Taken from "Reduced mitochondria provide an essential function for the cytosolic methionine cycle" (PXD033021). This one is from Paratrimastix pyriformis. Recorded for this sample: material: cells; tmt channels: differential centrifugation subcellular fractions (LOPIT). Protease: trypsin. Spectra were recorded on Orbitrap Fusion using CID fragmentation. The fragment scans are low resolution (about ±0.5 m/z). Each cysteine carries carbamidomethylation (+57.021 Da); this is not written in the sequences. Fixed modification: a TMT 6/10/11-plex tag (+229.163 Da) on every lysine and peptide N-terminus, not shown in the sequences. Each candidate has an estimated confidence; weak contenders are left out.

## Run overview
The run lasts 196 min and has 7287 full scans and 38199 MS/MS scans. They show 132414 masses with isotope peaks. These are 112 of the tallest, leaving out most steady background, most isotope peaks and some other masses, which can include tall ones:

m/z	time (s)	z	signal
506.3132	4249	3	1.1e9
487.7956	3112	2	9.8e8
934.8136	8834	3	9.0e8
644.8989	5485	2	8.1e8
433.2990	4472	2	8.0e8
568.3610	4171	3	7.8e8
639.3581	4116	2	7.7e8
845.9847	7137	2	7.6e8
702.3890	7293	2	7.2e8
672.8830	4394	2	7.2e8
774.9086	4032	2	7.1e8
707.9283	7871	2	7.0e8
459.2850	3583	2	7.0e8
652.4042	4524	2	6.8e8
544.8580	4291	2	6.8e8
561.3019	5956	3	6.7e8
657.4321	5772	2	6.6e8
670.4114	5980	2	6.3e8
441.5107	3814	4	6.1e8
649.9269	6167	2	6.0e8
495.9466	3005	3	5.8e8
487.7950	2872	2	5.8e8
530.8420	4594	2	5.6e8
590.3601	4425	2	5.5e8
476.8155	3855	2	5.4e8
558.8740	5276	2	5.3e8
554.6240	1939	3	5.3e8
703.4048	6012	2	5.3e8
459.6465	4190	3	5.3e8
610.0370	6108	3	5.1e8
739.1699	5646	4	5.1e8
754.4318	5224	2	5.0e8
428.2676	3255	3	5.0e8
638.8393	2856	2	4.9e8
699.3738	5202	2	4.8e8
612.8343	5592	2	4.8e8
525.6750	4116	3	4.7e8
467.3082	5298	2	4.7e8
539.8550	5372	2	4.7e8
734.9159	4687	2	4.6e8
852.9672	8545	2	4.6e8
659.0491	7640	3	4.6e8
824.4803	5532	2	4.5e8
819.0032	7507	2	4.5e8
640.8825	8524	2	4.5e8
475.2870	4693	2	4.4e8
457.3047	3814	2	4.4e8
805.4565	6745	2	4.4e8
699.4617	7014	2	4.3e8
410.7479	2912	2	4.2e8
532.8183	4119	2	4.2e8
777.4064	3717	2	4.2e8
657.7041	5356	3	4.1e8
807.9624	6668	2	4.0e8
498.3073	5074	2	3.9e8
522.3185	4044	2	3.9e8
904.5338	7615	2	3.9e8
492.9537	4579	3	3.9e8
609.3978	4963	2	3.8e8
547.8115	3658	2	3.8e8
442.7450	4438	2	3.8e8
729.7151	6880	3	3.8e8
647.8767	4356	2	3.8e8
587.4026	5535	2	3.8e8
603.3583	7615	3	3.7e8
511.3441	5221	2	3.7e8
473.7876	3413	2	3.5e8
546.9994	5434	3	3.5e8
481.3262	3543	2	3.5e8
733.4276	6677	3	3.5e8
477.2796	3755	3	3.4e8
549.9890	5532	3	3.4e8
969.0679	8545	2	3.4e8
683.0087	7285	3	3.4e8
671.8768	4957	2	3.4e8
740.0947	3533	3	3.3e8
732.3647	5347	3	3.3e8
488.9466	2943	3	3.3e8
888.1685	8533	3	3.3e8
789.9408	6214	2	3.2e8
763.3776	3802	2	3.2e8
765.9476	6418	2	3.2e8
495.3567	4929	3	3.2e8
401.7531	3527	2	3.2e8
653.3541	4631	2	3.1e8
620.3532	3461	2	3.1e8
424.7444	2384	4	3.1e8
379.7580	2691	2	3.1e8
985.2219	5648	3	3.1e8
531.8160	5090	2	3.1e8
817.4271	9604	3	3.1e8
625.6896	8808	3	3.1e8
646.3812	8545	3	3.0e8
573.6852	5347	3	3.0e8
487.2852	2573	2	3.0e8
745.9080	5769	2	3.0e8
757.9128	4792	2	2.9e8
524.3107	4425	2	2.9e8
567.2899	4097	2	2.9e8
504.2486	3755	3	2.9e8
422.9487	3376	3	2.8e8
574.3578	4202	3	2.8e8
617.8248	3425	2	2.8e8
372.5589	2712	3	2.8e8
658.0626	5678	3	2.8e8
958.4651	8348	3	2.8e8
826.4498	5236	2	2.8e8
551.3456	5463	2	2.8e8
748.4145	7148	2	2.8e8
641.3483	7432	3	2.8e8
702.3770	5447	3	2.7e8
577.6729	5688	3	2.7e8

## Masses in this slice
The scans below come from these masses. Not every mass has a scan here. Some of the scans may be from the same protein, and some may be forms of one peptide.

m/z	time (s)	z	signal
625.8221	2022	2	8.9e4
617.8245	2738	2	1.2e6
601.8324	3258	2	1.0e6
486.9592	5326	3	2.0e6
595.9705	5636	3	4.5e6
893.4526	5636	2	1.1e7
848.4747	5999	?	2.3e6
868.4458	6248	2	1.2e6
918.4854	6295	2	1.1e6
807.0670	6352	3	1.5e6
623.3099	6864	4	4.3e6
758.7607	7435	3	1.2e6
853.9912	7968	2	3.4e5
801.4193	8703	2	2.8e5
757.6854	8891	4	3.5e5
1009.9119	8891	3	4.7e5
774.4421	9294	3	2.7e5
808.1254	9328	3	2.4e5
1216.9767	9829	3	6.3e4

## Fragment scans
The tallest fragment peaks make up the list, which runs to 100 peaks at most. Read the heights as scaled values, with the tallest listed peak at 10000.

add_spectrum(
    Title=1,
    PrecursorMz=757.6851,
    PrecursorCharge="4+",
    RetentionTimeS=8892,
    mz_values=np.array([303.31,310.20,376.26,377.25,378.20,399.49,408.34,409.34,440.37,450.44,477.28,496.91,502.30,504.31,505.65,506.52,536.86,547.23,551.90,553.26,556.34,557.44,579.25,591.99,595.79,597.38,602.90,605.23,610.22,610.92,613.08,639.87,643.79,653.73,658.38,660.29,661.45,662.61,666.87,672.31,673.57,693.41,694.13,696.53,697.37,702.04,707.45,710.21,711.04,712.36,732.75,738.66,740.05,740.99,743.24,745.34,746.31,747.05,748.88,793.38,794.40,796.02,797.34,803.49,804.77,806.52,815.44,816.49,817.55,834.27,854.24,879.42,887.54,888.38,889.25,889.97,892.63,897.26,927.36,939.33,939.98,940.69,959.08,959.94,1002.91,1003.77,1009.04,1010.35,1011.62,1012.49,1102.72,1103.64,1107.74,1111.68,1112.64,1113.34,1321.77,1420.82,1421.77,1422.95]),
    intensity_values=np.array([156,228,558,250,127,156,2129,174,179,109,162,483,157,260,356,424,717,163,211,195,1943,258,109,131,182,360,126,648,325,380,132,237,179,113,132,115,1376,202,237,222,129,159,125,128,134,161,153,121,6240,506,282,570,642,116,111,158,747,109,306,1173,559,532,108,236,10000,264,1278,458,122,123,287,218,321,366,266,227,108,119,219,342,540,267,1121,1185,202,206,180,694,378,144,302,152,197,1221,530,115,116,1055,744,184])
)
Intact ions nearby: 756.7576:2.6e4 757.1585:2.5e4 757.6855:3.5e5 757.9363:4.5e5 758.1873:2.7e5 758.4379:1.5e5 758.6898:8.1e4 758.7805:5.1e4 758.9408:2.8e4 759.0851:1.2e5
Peak labels: 376.26 (y1); 504.31 (y2); 605.23 (y3); 815.44 (y5); 408.34 (y5²⁺); 1011.62 (y7); 804.77 (y13²⁺); 959.08 (y16²⁺); 1010.35 (b8); 1111.68 (b9); 556.34 (b9²⁺); 661.45 (b11²⁺); 1420.82 (b12); 711.04 (b12²⁺); 879.42 (b7-H2O); 816.49 (y5 isotope); 1012.49 (y7 isotope); 1112.64 (b9 isotope); 1421.77 (b12 isotope)
Candidate sequences:
1) GYTGSTTLTPLVPPAPFSPVPITQK | 0.99
Protein: ABC transporter H family member 2 (PAPYR_7262, A0ABQ8UHH4)

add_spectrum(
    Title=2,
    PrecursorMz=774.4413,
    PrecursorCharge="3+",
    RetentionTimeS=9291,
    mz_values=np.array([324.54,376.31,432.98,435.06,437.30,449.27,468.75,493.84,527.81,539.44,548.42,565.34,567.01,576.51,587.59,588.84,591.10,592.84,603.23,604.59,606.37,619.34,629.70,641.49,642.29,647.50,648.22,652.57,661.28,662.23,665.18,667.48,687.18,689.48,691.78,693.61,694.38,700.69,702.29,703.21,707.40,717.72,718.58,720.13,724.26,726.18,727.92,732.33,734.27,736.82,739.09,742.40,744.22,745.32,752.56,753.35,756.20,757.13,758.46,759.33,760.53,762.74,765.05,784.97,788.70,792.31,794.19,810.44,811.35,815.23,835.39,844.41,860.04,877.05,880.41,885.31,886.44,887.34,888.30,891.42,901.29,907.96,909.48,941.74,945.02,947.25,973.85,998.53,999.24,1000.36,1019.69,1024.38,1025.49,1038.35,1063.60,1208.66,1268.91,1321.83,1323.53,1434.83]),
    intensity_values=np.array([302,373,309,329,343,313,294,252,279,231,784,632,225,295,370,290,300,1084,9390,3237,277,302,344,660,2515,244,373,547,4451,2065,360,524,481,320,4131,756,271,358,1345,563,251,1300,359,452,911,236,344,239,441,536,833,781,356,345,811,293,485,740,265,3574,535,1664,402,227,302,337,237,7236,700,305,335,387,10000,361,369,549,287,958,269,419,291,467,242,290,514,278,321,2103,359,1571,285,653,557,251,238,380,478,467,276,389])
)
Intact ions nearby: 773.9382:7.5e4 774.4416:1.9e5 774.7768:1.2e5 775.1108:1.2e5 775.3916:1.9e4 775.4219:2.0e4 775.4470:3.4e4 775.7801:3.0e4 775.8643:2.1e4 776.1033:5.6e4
Peak labels: 603.23 (y5); 702.29 (y6); 759.33 (y7); 887.34 (y8); 998.53 (b7); 1208.66 (b9); 604.59 (b9²⁺); 1321.83 (b10); 661.28 (b10²⁺); 1434.83 (b11); 717.72 (b11²⁺); 810.44 (b13²⁺); 860.04 (b14²⁺); 1000.36 (y9 or b17-H2O²⁺); 703.21 (y6 isotope); 760.53 (y7 isotope); 888.30 (y8 isotope)
Candidate sequences:
1) AIENVELPLILQGVPMAER | 0.99
Protein: ABC transporter H family member 2 (PAPYR_7262, A0ABQ8UHH4)

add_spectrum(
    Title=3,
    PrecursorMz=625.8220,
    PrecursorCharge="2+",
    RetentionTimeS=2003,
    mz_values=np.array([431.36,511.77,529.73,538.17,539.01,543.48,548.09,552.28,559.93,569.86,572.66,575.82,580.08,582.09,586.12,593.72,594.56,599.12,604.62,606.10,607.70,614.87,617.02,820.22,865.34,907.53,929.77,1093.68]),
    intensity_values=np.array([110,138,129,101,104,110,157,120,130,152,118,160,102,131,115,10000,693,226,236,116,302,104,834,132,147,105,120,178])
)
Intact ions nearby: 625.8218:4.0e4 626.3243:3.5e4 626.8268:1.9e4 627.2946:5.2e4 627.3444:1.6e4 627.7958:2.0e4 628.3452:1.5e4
Peak labels: 599.12 (y5-H2O)
Candidate sequences:
1) M(ox)LSGGEQQR | 0.60
Protein: ABC transporter H family member 2 (PAPYR_7262, A0ABQ8UHH4), if the peptide is right

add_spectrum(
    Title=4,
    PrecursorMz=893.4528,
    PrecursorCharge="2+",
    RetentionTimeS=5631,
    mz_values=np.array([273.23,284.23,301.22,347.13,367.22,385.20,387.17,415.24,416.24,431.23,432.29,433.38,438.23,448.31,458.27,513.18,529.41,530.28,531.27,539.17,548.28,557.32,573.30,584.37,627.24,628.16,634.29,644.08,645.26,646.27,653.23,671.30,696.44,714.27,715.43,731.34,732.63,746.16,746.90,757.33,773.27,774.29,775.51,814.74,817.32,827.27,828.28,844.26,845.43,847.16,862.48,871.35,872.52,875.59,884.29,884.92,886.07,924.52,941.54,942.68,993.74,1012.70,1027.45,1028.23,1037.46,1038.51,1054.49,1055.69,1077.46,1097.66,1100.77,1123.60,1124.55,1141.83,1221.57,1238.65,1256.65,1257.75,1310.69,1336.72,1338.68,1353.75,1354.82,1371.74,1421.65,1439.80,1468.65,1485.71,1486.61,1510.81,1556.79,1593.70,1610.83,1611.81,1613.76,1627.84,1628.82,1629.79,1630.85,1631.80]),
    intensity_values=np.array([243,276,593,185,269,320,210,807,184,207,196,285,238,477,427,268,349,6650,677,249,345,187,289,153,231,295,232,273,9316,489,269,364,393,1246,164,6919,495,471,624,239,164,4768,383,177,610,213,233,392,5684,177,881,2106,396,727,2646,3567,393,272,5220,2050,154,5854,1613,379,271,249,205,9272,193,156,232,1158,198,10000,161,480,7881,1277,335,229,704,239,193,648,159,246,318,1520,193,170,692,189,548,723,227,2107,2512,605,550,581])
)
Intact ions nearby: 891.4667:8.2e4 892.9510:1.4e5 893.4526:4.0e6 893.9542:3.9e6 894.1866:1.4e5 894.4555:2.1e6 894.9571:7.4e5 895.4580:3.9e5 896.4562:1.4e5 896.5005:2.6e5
Peak labels: 448.31 (y4); 634.29 (y5); 731.34 (y6); 941.54 (y8); 1012.70 (y9); 1141.83 (y10); 1256.65 (y11); 1371.74 (y12); 1485.71 (y13); 301.22 (b1); 415.24 (b2); 530.28 (b3); 645.26 (b4); 774.29 (b5); 845.43 (b6); 1055.69 (b8); 1338.68 (b10); 1439.80 (b11); 1510.81 (b12); 1611.81 (b13); 431.23 (y4-NH3); 714.27 (y6-NH3); 1123.60 (y10-H2O); 1238.65 (y11-H2O); 1353.75 (y12-H2O); 1468.65 (y13-NH3); 513.18 (b3-NH3); 627.24 (b4-H2O); 757.33 (b5-NH3); 828.28 (b6-NH3); 1037.46 (b8-H2O); 273.23 (a1); 817.32 (a6); 1027.45 (a8); 1310.69 (a10); 884.92 (prec-H2O²⁺); 416.24 (b2 isotope); 531.27 (b3 isotope); 646.27 (b4 isotope); 715.43 (y6-NH3 isotope); 942.68 (y8 isotope); 1257.75 (y11 isotope); 1354.82 (y12-H2O isotope); 1486.61 (y13 isotope)
Candidate sequences:
1) ANDDEAPIPWTATR | 0.99
Protein: Ectonucleoside triphosphate diphosphohydrolase 3 (PAPYR_10223, A0ABQ8U6D5)

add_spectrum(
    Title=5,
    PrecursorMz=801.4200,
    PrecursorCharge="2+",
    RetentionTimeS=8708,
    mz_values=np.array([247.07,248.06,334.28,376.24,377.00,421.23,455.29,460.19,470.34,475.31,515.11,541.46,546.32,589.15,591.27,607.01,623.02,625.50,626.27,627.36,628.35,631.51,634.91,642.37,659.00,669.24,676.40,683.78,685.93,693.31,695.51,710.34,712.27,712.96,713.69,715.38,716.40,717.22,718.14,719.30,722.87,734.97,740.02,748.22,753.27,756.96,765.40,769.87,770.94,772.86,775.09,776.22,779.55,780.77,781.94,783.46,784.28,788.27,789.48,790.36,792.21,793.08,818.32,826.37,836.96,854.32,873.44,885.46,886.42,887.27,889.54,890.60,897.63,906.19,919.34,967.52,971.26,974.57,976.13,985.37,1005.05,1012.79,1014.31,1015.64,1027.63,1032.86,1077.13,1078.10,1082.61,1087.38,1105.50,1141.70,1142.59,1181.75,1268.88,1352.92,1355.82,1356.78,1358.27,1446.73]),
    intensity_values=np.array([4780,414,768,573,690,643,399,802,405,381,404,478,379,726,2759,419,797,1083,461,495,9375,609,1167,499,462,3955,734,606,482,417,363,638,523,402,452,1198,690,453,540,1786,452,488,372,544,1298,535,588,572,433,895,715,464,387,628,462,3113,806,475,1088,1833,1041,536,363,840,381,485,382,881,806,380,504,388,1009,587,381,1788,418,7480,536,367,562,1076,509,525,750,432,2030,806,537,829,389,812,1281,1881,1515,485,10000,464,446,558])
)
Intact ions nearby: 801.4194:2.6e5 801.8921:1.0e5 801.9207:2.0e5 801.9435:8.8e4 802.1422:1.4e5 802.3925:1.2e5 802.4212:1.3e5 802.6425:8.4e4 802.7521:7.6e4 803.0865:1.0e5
Peak labels: 247.07 (y2); 334.28 (y3); 421.23 (y4); 974.57 (y9); 1087.38 (y10); 628.35 (b4); 967.52 (b7); 1082.61 (b8); 1181.75 (b9); 1268.88 (b10); 1355.82 (b11); 792.21 (prec-H2O²⁺); 1356.78 (b11 isotope)
Candidate sequences:
1) DAVIPEIDVSSPM | 0.99
Protein: Ectonucleoside triphosphate diphosphohydrolase 3 (PAPYR_10223, A0ABQ8U6D5)

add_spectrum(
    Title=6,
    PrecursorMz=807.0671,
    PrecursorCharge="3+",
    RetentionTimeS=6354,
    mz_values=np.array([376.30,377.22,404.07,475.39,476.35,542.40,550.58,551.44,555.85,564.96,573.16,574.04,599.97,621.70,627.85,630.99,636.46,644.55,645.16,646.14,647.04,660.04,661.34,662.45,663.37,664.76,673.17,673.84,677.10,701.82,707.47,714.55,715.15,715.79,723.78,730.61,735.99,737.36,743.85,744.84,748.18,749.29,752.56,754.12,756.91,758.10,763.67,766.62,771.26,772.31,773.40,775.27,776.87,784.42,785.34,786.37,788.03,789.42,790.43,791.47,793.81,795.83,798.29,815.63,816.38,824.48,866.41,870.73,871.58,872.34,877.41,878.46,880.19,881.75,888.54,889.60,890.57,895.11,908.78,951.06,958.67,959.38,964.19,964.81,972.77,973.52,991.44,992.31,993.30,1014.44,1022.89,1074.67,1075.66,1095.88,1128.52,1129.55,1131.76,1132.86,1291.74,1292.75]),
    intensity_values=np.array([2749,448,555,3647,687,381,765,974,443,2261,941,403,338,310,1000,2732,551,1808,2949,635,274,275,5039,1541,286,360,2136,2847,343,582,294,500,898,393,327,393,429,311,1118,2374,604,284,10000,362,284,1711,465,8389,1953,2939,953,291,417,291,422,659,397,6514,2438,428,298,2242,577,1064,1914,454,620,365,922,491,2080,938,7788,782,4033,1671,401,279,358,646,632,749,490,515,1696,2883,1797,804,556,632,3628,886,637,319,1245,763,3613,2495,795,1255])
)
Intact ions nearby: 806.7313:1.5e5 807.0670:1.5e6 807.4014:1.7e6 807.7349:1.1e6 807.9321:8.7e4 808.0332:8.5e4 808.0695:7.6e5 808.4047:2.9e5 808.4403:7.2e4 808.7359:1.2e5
Peak labels: 376.30 (y1); 475.39 (y2); 661.34 (y3); 789.42 (y4); 888.54 (y5); 1074.67 (y6); 1131.76 (y7); 1291.74 (y8); 715.15 (y9²⁺); 877.41 (b5); 991.44 (b6); 1128.52 (b7); 564.96 (b7²⁺); 645.16 (b8²⁺); 673.17 (b9²⁺); 766.62 (b10²⁺); 880.19 (b12²⁺); 1022.89 (b14²⁺); 377.22 (y1 isotope); 476.35 (y2 isotope); 662.45 (y3 isotope); 790.43 (y4 isotope); 878.46 (b5 isotope); 889.60 (y5 isotope); 992.31 (b6 isotope); 1075.66 (y6 isotope); 1129.55 (b7 isotope); 1132.86 (y7 isotope)
Candidate sequences:
1) TCWAENHCGWVQWVK | 0.99
Protein: Ectonucleoside triphosphate diphosphohydrolase 3 (PAPYR_10223, A0ABQ8U6D5)

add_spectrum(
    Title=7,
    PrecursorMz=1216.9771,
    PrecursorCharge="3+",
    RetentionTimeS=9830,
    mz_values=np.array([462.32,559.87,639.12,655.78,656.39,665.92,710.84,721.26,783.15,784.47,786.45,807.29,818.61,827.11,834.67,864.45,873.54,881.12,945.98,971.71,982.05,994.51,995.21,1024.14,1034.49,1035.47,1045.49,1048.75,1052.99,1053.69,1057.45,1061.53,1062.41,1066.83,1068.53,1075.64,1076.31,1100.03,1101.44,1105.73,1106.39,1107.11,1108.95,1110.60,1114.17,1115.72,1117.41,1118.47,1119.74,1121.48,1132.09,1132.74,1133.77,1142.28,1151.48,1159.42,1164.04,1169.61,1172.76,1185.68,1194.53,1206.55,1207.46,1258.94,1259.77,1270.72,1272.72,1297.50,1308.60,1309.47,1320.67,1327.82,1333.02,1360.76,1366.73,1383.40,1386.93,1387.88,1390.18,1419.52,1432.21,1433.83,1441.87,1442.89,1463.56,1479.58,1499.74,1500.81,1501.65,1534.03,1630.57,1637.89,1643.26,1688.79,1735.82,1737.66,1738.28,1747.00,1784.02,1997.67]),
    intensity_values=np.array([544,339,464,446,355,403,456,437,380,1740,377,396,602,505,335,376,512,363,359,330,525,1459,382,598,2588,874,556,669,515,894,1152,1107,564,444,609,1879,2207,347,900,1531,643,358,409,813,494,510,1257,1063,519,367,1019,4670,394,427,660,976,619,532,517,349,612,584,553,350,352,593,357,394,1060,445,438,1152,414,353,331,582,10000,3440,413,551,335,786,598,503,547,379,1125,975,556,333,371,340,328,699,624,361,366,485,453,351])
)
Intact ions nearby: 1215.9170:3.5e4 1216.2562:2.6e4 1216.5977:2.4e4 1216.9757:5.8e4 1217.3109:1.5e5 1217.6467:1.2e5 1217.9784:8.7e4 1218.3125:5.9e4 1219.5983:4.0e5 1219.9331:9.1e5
Peak labels: 1034.49 (y10); 1105.73 (y11); 1386.93 (y14); 1499.74 (y15); 784.47 (b6); 994.51 (b8); 1206.55 (b10); 1784.02 (b15); 1075.64 (b18²⁺); 1132.09 (b19²⁺); 1308.60 (b23²⁺); 1035.47 (y10 isotope); 1207.46 (b10 isotope); 1387.88 (y14 isotope); 1500.81 (y15 isotope)
Candidate sequences:
1) GGPLTEPLPDITSYLTQHLPALAPSSATMGEVR | 0.90
Protein: ABC transporter H family member 2 (PAPYR_7262, A0ABQ8UHH4)

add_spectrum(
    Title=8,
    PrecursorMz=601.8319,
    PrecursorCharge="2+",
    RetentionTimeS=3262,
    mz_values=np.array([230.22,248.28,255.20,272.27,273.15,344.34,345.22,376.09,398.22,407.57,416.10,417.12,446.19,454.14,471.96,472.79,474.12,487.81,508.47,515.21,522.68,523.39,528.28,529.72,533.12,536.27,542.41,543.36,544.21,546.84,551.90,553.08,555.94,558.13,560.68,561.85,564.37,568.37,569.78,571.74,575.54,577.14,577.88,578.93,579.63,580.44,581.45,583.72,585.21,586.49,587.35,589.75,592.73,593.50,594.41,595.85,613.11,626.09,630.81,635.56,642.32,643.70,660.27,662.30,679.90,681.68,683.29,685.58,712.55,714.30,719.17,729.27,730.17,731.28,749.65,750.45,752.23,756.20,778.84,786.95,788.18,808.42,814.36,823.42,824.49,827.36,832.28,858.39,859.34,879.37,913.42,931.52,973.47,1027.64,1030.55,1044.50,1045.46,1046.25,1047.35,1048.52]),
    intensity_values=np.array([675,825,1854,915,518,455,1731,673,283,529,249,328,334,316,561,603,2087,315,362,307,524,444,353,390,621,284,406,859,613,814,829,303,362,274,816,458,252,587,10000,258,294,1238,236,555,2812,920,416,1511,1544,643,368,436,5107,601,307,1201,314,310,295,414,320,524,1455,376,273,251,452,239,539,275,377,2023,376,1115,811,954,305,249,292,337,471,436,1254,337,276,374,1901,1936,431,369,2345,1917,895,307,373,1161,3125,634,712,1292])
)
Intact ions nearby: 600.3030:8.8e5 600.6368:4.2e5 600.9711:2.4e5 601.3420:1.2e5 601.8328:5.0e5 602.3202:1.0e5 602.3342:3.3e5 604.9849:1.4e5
Peak labels: 543.36 (y5); 729.27 (y7); 858.39 (y8); 345.22 (b1); 474.12 (b2); 660.27 (b4); 731.28 (b5); 832.28 (b6); 931.52 (b7); 814.36 (b6-H2O); 913.42 (b7-H2O); 446.19 (a2); 533.12 (a3); 272.27 (y2 or y5²⁺); 592.73 (prec-H2O²⁺); 730.17 (y7 isotope); 859.34 (y8 isotope)
Candidate sequences:
1) DESVATVPR | 0.99
Protein: ABC transporter H family member 2 (PAPYR_7262, A0ABQ8UHH4)

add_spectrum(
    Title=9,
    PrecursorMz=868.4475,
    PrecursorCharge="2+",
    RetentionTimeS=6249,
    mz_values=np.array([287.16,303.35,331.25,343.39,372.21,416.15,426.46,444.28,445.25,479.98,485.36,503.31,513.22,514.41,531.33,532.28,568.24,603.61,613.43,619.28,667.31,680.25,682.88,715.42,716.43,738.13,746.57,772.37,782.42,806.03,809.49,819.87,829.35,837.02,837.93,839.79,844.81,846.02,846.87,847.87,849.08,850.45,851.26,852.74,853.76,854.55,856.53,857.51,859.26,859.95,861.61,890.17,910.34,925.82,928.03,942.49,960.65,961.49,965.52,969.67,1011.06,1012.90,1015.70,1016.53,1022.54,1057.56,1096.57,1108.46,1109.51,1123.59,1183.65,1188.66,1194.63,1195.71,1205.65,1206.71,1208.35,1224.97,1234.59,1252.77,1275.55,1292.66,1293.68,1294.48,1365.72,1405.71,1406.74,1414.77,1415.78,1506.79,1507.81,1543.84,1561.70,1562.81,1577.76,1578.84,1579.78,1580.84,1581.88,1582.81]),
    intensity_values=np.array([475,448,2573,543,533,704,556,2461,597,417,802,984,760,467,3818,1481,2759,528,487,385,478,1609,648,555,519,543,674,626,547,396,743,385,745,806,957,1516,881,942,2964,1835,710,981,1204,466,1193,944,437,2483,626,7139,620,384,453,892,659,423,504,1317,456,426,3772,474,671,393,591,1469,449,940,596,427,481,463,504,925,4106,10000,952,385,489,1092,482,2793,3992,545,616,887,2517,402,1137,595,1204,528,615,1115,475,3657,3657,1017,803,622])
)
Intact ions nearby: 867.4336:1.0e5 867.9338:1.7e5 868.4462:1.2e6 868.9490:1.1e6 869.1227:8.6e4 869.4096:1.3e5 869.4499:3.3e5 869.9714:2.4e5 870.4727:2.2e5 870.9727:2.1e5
Peak labels: 485.36 (y3); 1108.46 (y10); 1205.65 (y11); 1292.66 (y12); 1405.71 (y13); 331.25 (b1); 444.28 (b2); 531.33 (b3); 715.42 (b5); 960.65 (b8); 1194.63 (b10); 1414.77 (b12); 1561.70 (b13); 1188.66 (y11-NH3); 1275.55 (y12-NH3); 426.46 (b2-H2O); 942.49 (b8-H2O); 1543.84 (b13-H2O); 303.35 (a1); 503.31 (a3); 445.25 (b2 isotope); 532.28 (b3 isotope); 1109.51 (y10 isotope)
Candidate sequences:
1) TLSPSGTSFSGYFR | 0.99
Protein: Ectonucleoside triphosphate diphosphohydrolase 3 (PAPYR_10223, A0ABQ8U6D5)

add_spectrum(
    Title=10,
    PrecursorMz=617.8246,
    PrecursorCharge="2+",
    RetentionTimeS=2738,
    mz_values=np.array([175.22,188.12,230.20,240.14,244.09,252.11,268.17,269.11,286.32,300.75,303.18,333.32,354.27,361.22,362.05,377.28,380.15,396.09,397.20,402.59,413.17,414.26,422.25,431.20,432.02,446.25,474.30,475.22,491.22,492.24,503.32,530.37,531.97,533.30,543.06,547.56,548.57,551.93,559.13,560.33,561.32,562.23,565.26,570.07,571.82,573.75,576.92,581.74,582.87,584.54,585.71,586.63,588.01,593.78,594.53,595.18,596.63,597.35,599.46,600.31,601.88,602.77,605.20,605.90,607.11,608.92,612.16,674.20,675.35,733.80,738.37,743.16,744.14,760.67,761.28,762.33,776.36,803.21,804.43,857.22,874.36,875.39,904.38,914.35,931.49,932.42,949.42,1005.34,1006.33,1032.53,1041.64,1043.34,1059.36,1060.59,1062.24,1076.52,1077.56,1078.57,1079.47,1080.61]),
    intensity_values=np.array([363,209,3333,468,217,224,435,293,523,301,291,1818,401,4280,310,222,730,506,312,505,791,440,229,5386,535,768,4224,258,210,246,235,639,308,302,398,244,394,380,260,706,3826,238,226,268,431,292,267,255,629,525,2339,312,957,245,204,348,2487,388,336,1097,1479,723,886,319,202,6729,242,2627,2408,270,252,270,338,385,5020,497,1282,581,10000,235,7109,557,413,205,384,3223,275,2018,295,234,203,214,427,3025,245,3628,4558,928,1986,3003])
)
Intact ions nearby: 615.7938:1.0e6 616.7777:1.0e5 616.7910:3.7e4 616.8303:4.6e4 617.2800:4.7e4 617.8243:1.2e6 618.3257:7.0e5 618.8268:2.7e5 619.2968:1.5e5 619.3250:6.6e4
Peak labels: 175.22 (y1); 303.18 (y2); 431.20 (y3); 560.33 (y4); 674.20 (y6); 761.28 (y7); 874.36 (y8); 361.22 (b1); 474.30 (b2); 561.32 (b3); 804.43 (b6); 932.42 (b7); 1060.59 (b8); 413.17 (y3-H2O); 914.35 (b7-H2O); 333.32 (a1); 446.25 (a2); 533.30 (a3); 776.36 (a6); 1032.53 (a8); 600.31 (b4-H2O or y5-NH3); 608.92 (prec-H2O²⁺); 362.05 (b1 isotope); 432.02 (y3 isotope); 475.22 (b2 isotope); 562.23 (b3 isotope); 762.33 (y7 isotope); 875.39 (y8 isotope)
Candidate sequences:
1) MLSGGEQQR | 0.99
Protein: ABC transporter H family member 2 (PAPYR_7262, A0ABQ8UHH4)

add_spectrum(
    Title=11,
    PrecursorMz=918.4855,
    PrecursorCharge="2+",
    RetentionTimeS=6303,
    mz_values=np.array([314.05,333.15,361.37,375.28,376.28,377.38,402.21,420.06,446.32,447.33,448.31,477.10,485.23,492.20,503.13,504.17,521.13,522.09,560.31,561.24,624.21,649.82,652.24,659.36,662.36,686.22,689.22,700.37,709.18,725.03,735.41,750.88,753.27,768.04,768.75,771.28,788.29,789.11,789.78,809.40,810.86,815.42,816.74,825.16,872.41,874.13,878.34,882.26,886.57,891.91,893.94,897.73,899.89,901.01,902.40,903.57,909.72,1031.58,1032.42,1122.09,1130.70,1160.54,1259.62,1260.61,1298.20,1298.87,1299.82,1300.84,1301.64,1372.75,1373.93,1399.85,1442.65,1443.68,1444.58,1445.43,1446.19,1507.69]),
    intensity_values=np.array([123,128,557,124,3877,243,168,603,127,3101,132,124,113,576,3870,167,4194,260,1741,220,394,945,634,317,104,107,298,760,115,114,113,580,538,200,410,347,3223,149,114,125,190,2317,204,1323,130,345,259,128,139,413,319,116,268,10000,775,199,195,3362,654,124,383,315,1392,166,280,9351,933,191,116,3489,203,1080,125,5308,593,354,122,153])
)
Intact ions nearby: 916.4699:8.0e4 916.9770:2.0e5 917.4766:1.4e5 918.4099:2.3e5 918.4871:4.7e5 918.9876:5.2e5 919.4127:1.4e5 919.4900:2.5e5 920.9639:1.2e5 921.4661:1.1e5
Peak labels: no assignments
Candidate sequences: no confident match

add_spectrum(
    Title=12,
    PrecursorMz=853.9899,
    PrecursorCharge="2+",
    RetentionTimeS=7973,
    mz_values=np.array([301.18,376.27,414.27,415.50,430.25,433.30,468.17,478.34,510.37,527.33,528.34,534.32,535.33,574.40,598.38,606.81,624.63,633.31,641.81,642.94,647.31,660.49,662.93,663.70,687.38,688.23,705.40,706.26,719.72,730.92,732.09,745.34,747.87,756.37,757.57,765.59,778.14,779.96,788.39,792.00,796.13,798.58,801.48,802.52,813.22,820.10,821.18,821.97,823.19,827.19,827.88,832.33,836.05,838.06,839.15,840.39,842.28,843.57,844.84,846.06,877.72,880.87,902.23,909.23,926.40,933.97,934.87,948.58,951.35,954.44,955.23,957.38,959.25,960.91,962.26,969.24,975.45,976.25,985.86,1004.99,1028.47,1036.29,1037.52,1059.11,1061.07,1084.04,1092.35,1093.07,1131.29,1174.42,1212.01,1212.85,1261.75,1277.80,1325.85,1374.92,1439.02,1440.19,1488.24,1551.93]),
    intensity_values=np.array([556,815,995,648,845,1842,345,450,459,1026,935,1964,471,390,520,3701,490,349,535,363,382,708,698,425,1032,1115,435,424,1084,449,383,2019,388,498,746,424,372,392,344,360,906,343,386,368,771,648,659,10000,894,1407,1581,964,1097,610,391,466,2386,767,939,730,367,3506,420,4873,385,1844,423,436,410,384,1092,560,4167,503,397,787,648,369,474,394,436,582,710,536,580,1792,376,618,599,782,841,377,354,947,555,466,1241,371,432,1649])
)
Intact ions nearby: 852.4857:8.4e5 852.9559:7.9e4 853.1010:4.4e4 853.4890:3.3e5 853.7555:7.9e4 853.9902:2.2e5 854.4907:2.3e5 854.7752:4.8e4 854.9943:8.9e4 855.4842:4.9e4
Peak labels: 433.30 (y7²⁺); 1277.80 (y11); 430.25 (b2); 527.33 (b3); 598.38 (b4); 745.34 (b5); 842.28 (b6); 1325.85 (b10); 1439.02 (b11); 1551.93 (b12); 844.84 (prec-H2O²⁺); 1440.19 (b11 isotope)
Candidate sequences:
1) SIPAM(ox)PLQELILH | 0.99
Protein: CDT1 Geminin-binding domain-containing protein (PAPYR_1409, A0ABQ8USV4)

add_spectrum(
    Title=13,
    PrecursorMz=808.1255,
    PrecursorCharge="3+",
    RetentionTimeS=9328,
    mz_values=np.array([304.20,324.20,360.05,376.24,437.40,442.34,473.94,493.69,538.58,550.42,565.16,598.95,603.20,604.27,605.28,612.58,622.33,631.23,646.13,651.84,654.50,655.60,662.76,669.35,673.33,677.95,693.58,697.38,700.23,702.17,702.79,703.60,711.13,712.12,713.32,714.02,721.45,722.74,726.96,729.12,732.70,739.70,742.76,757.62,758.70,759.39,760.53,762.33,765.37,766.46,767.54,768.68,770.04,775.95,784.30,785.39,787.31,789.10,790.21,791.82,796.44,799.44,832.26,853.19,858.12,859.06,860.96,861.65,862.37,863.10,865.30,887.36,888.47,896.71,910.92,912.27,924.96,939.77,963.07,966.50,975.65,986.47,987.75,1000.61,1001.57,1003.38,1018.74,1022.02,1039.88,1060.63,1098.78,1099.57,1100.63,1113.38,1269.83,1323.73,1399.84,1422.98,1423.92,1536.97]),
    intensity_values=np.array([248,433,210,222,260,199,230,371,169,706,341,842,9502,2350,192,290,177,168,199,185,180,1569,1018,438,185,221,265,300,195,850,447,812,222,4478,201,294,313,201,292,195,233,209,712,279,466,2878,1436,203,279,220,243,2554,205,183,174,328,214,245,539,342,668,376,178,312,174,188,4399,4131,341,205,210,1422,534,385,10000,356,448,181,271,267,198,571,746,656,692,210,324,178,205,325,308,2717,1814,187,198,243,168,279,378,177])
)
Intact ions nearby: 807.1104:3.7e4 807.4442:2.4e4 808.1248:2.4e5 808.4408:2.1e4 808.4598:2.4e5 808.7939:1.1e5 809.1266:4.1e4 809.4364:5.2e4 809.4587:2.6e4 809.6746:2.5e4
Against scan 2, the neutral mass is about 101.05 Da heavier. Recurring here: that scan's y5, y6, y7 and y8. Moved by the same mass, divided by the ion's charge: that scan's b7 to 1099.57 (b8 here), b9²⁺ to 655.60 (b10²⁺ here), b10²⁺ to 712.12 (b11²⁺ here), b11²⁺ to 768.68 (b12²⁺ here), b13²⁺ to 860.96 (b14²⁺ here).
Peak labels: 304.20 (y2); 603.20 (y5); 702.17 (y6); 759.39 (y7); 887.36 (y8); 1000.61 (y9); 1323.73 (y12); 662.76 (y12²⁺); 986.47 (b7); 1099.57 (b8); 598.95 (b9²⁺); 655.60 (b10²⁺); 712.12 (b11²⁺); 768.68 (b12²⁺); 860.96 (b14²⁺); 910.92 (b15²⁺); 604.27 (y5 isotope); 760.53 (y7 isotope); 888.47 (y8 isotope); 1100.63 (b8 isotope)
Candidate sequences:
1) TAIENVELPLILQGVPMAER | 0.99
Protein: ABC transporter H family member 2 (PAPYR_7262, A0ABQ8UHH4)

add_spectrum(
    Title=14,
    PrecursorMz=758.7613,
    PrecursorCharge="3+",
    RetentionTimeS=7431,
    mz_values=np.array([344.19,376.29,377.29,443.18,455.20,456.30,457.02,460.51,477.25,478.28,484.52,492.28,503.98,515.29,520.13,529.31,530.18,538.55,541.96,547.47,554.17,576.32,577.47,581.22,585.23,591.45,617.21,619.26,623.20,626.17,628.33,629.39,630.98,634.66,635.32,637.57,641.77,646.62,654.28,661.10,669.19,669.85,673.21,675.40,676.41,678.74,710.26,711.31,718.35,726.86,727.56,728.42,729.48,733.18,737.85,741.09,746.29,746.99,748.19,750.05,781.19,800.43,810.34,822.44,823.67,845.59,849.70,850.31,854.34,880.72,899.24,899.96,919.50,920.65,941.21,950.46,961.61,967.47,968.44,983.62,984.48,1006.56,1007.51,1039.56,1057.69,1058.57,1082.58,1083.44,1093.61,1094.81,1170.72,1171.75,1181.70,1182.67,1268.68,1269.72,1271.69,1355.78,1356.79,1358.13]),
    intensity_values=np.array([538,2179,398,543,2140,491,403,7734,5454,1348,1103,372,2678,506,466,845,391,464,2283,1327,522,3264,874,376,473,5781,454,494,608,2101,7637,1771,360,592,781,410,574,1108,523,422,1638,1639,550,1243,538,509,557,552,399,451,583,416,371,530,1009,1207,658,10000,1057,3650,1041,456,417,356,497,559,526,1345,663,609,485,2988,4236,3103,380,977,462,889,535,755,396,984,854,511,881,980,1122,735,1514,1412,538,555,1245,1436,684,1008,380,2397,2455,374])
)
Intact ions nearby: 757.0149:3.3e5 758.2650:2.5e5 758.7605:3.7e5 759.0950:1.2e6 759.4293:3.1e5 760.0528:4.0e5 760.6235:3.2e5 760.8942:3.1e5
Relative to scan 5, this peptide measures about 672.44 Da heavier. The peaks in common include that scan's b4, b7, b8, b9, b10 and b11. Moved by the same mass: that scan's y2 to 919.50 (y6 here), y3 to 1006.56 (y7 here), y4 to 1093.61 (y8 here).
Peak labels: 376.29 (y1); 477.25 (y2); 576.32 (y3); 675.40 (y4); 822.44 (y5); 919.50 (y6); 460.51 (y6²⁺); 1006.56 (y7); 503.98 (y7²⁺); 1093.61 (y8); 547.47 (y8²⁺); 654.28 (y10²⁺); 515.29 (b3); 628.33 (b4); 967.47 (b7); 1082.58 (b8); 541.96 (b8²⁺); 1181.70 (b9); 591.45 (b9²⁺); 1268.68 (b10); 1355.78 (b11); 726.86 (b12²⁺); 800.43 (b13²⁺); 850.31 (b14²⁺); 899.96 (b15²⁺); 950.46 (b16²⁺ or b7-NH3); 377.29 (y1 isotope); 478.28 (y2 isotope); 577.47 (y3 isotope); 629.39 (b4 isotope); 676.41 (y4 isotope); 920.65 (y6 isotope); 968.44 (b7 isotope); 1083.44 (b8 isotope); 1356.79 (b11 isotope)
Candidate sequences:
1) DAVIPEIDVSSPM(ox)VVTK | 0.99
Protein: Ectonucleoside triphosphate diphosphohydrolase 3 (PAPYR_10223, A0ABQ8U6D5)

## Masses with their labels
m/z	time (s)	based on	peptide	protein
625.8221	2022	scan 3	M(ox)LSGGEQQR (uncertain)	ABC transporter H family member 2 (A0ABQ8UHH4), if the peptide is right
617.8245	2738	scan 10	MLSGGEQQR	ABC transporter H family member 2 (A0ABQ8UHH4)
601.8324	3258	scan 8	DESVATVPR	ABC transporter H family member 2 (A0ABQ8UHH4)
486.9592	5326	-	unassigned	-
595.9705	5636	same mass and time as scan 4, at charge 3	ANDDEAPIPWTATR	Ectonucleoside triphosphate diphosphohydrolase 3 (A0ABQ8U6D5)
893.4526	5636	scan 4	ANDDEAPIPWTATR	Ectonucleoside triphosphate diphosphohydrolase 3 (A0ABQ8U6D5)
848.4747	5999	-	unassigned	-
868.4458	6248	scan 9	TLSPSGTSFSGYFR	Ectonucleoside triphosphate diphosphohydrolase 3 (A0ABQ8U6D5)
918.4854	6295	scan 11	unassigned	-
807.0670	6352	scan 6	TCWAENHCGWVQWVK	Ectonucleoside triphosphate diphosphohydrolase 3 (A0ABQ8U6D5)
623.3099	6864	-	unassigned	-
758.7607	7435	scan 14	DAVIPEIDVSSPM(ox)VVTK	Ectonucleoside triphosphate diphosphohydrolase 3 (A0ABQ8U6D5)
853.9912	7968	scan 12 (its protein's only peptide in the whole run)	SIPAM(ox)PLQELILH	CDT1 Geminin-binding domain-containing protein (A0ABQ8USV4) (rests on one peptide)
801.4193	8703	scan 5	DAVIPEIDVSSPM	Ectonucleoside triphosphate diphosphohydrolase 3 (A0ABQ8U6D5)
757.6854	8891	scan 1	GYTGSTTLTPLVPPAPFSPVPITQK	ABC transporter H family member 2 (A0ABQ8UHH4)
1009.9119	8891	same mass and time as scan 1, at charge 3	GYTGSTTLTPLVPPAPFSPVPITQK	ABC transporter H family member 2 (A0ABQ8UHH4)
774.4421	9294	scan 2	AIENVELPLILQGVPMAER	ABC transporter H family member 2 (A0ABQ8UHH4)
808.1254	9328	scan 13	TAIENVELPLILQGVPMAER	ABC transporter H family member 2 (A0ABQ8UHH4)
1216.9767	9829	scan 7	GGPLTEPLPDITSYLTQHLPALAPSSATMGEVR	ABC transporter H family member 2 (A0ABQ8UHH4)

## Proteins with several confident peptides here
- Scans 1, 2, 7, 8, 10 and 13: 6 peptides of ABC transporter H family member 2 (PAPYR_7262, A0ABQ8UHH4). These scans cover residues 144-163, 186-194, 333-365, 407-431 and 524-532 of its 880 residues. Scan 3 may belong here too.
- Scans 4, 5, 6, 9 and 14: 5 peptides of Ectonucleoside triphosphate diphosphohydrolase 3 (PAPYR_10223, A0ABQ8U6D5). These scans cover residues 45-61, 493-520 and 628-642 of its 716 residues.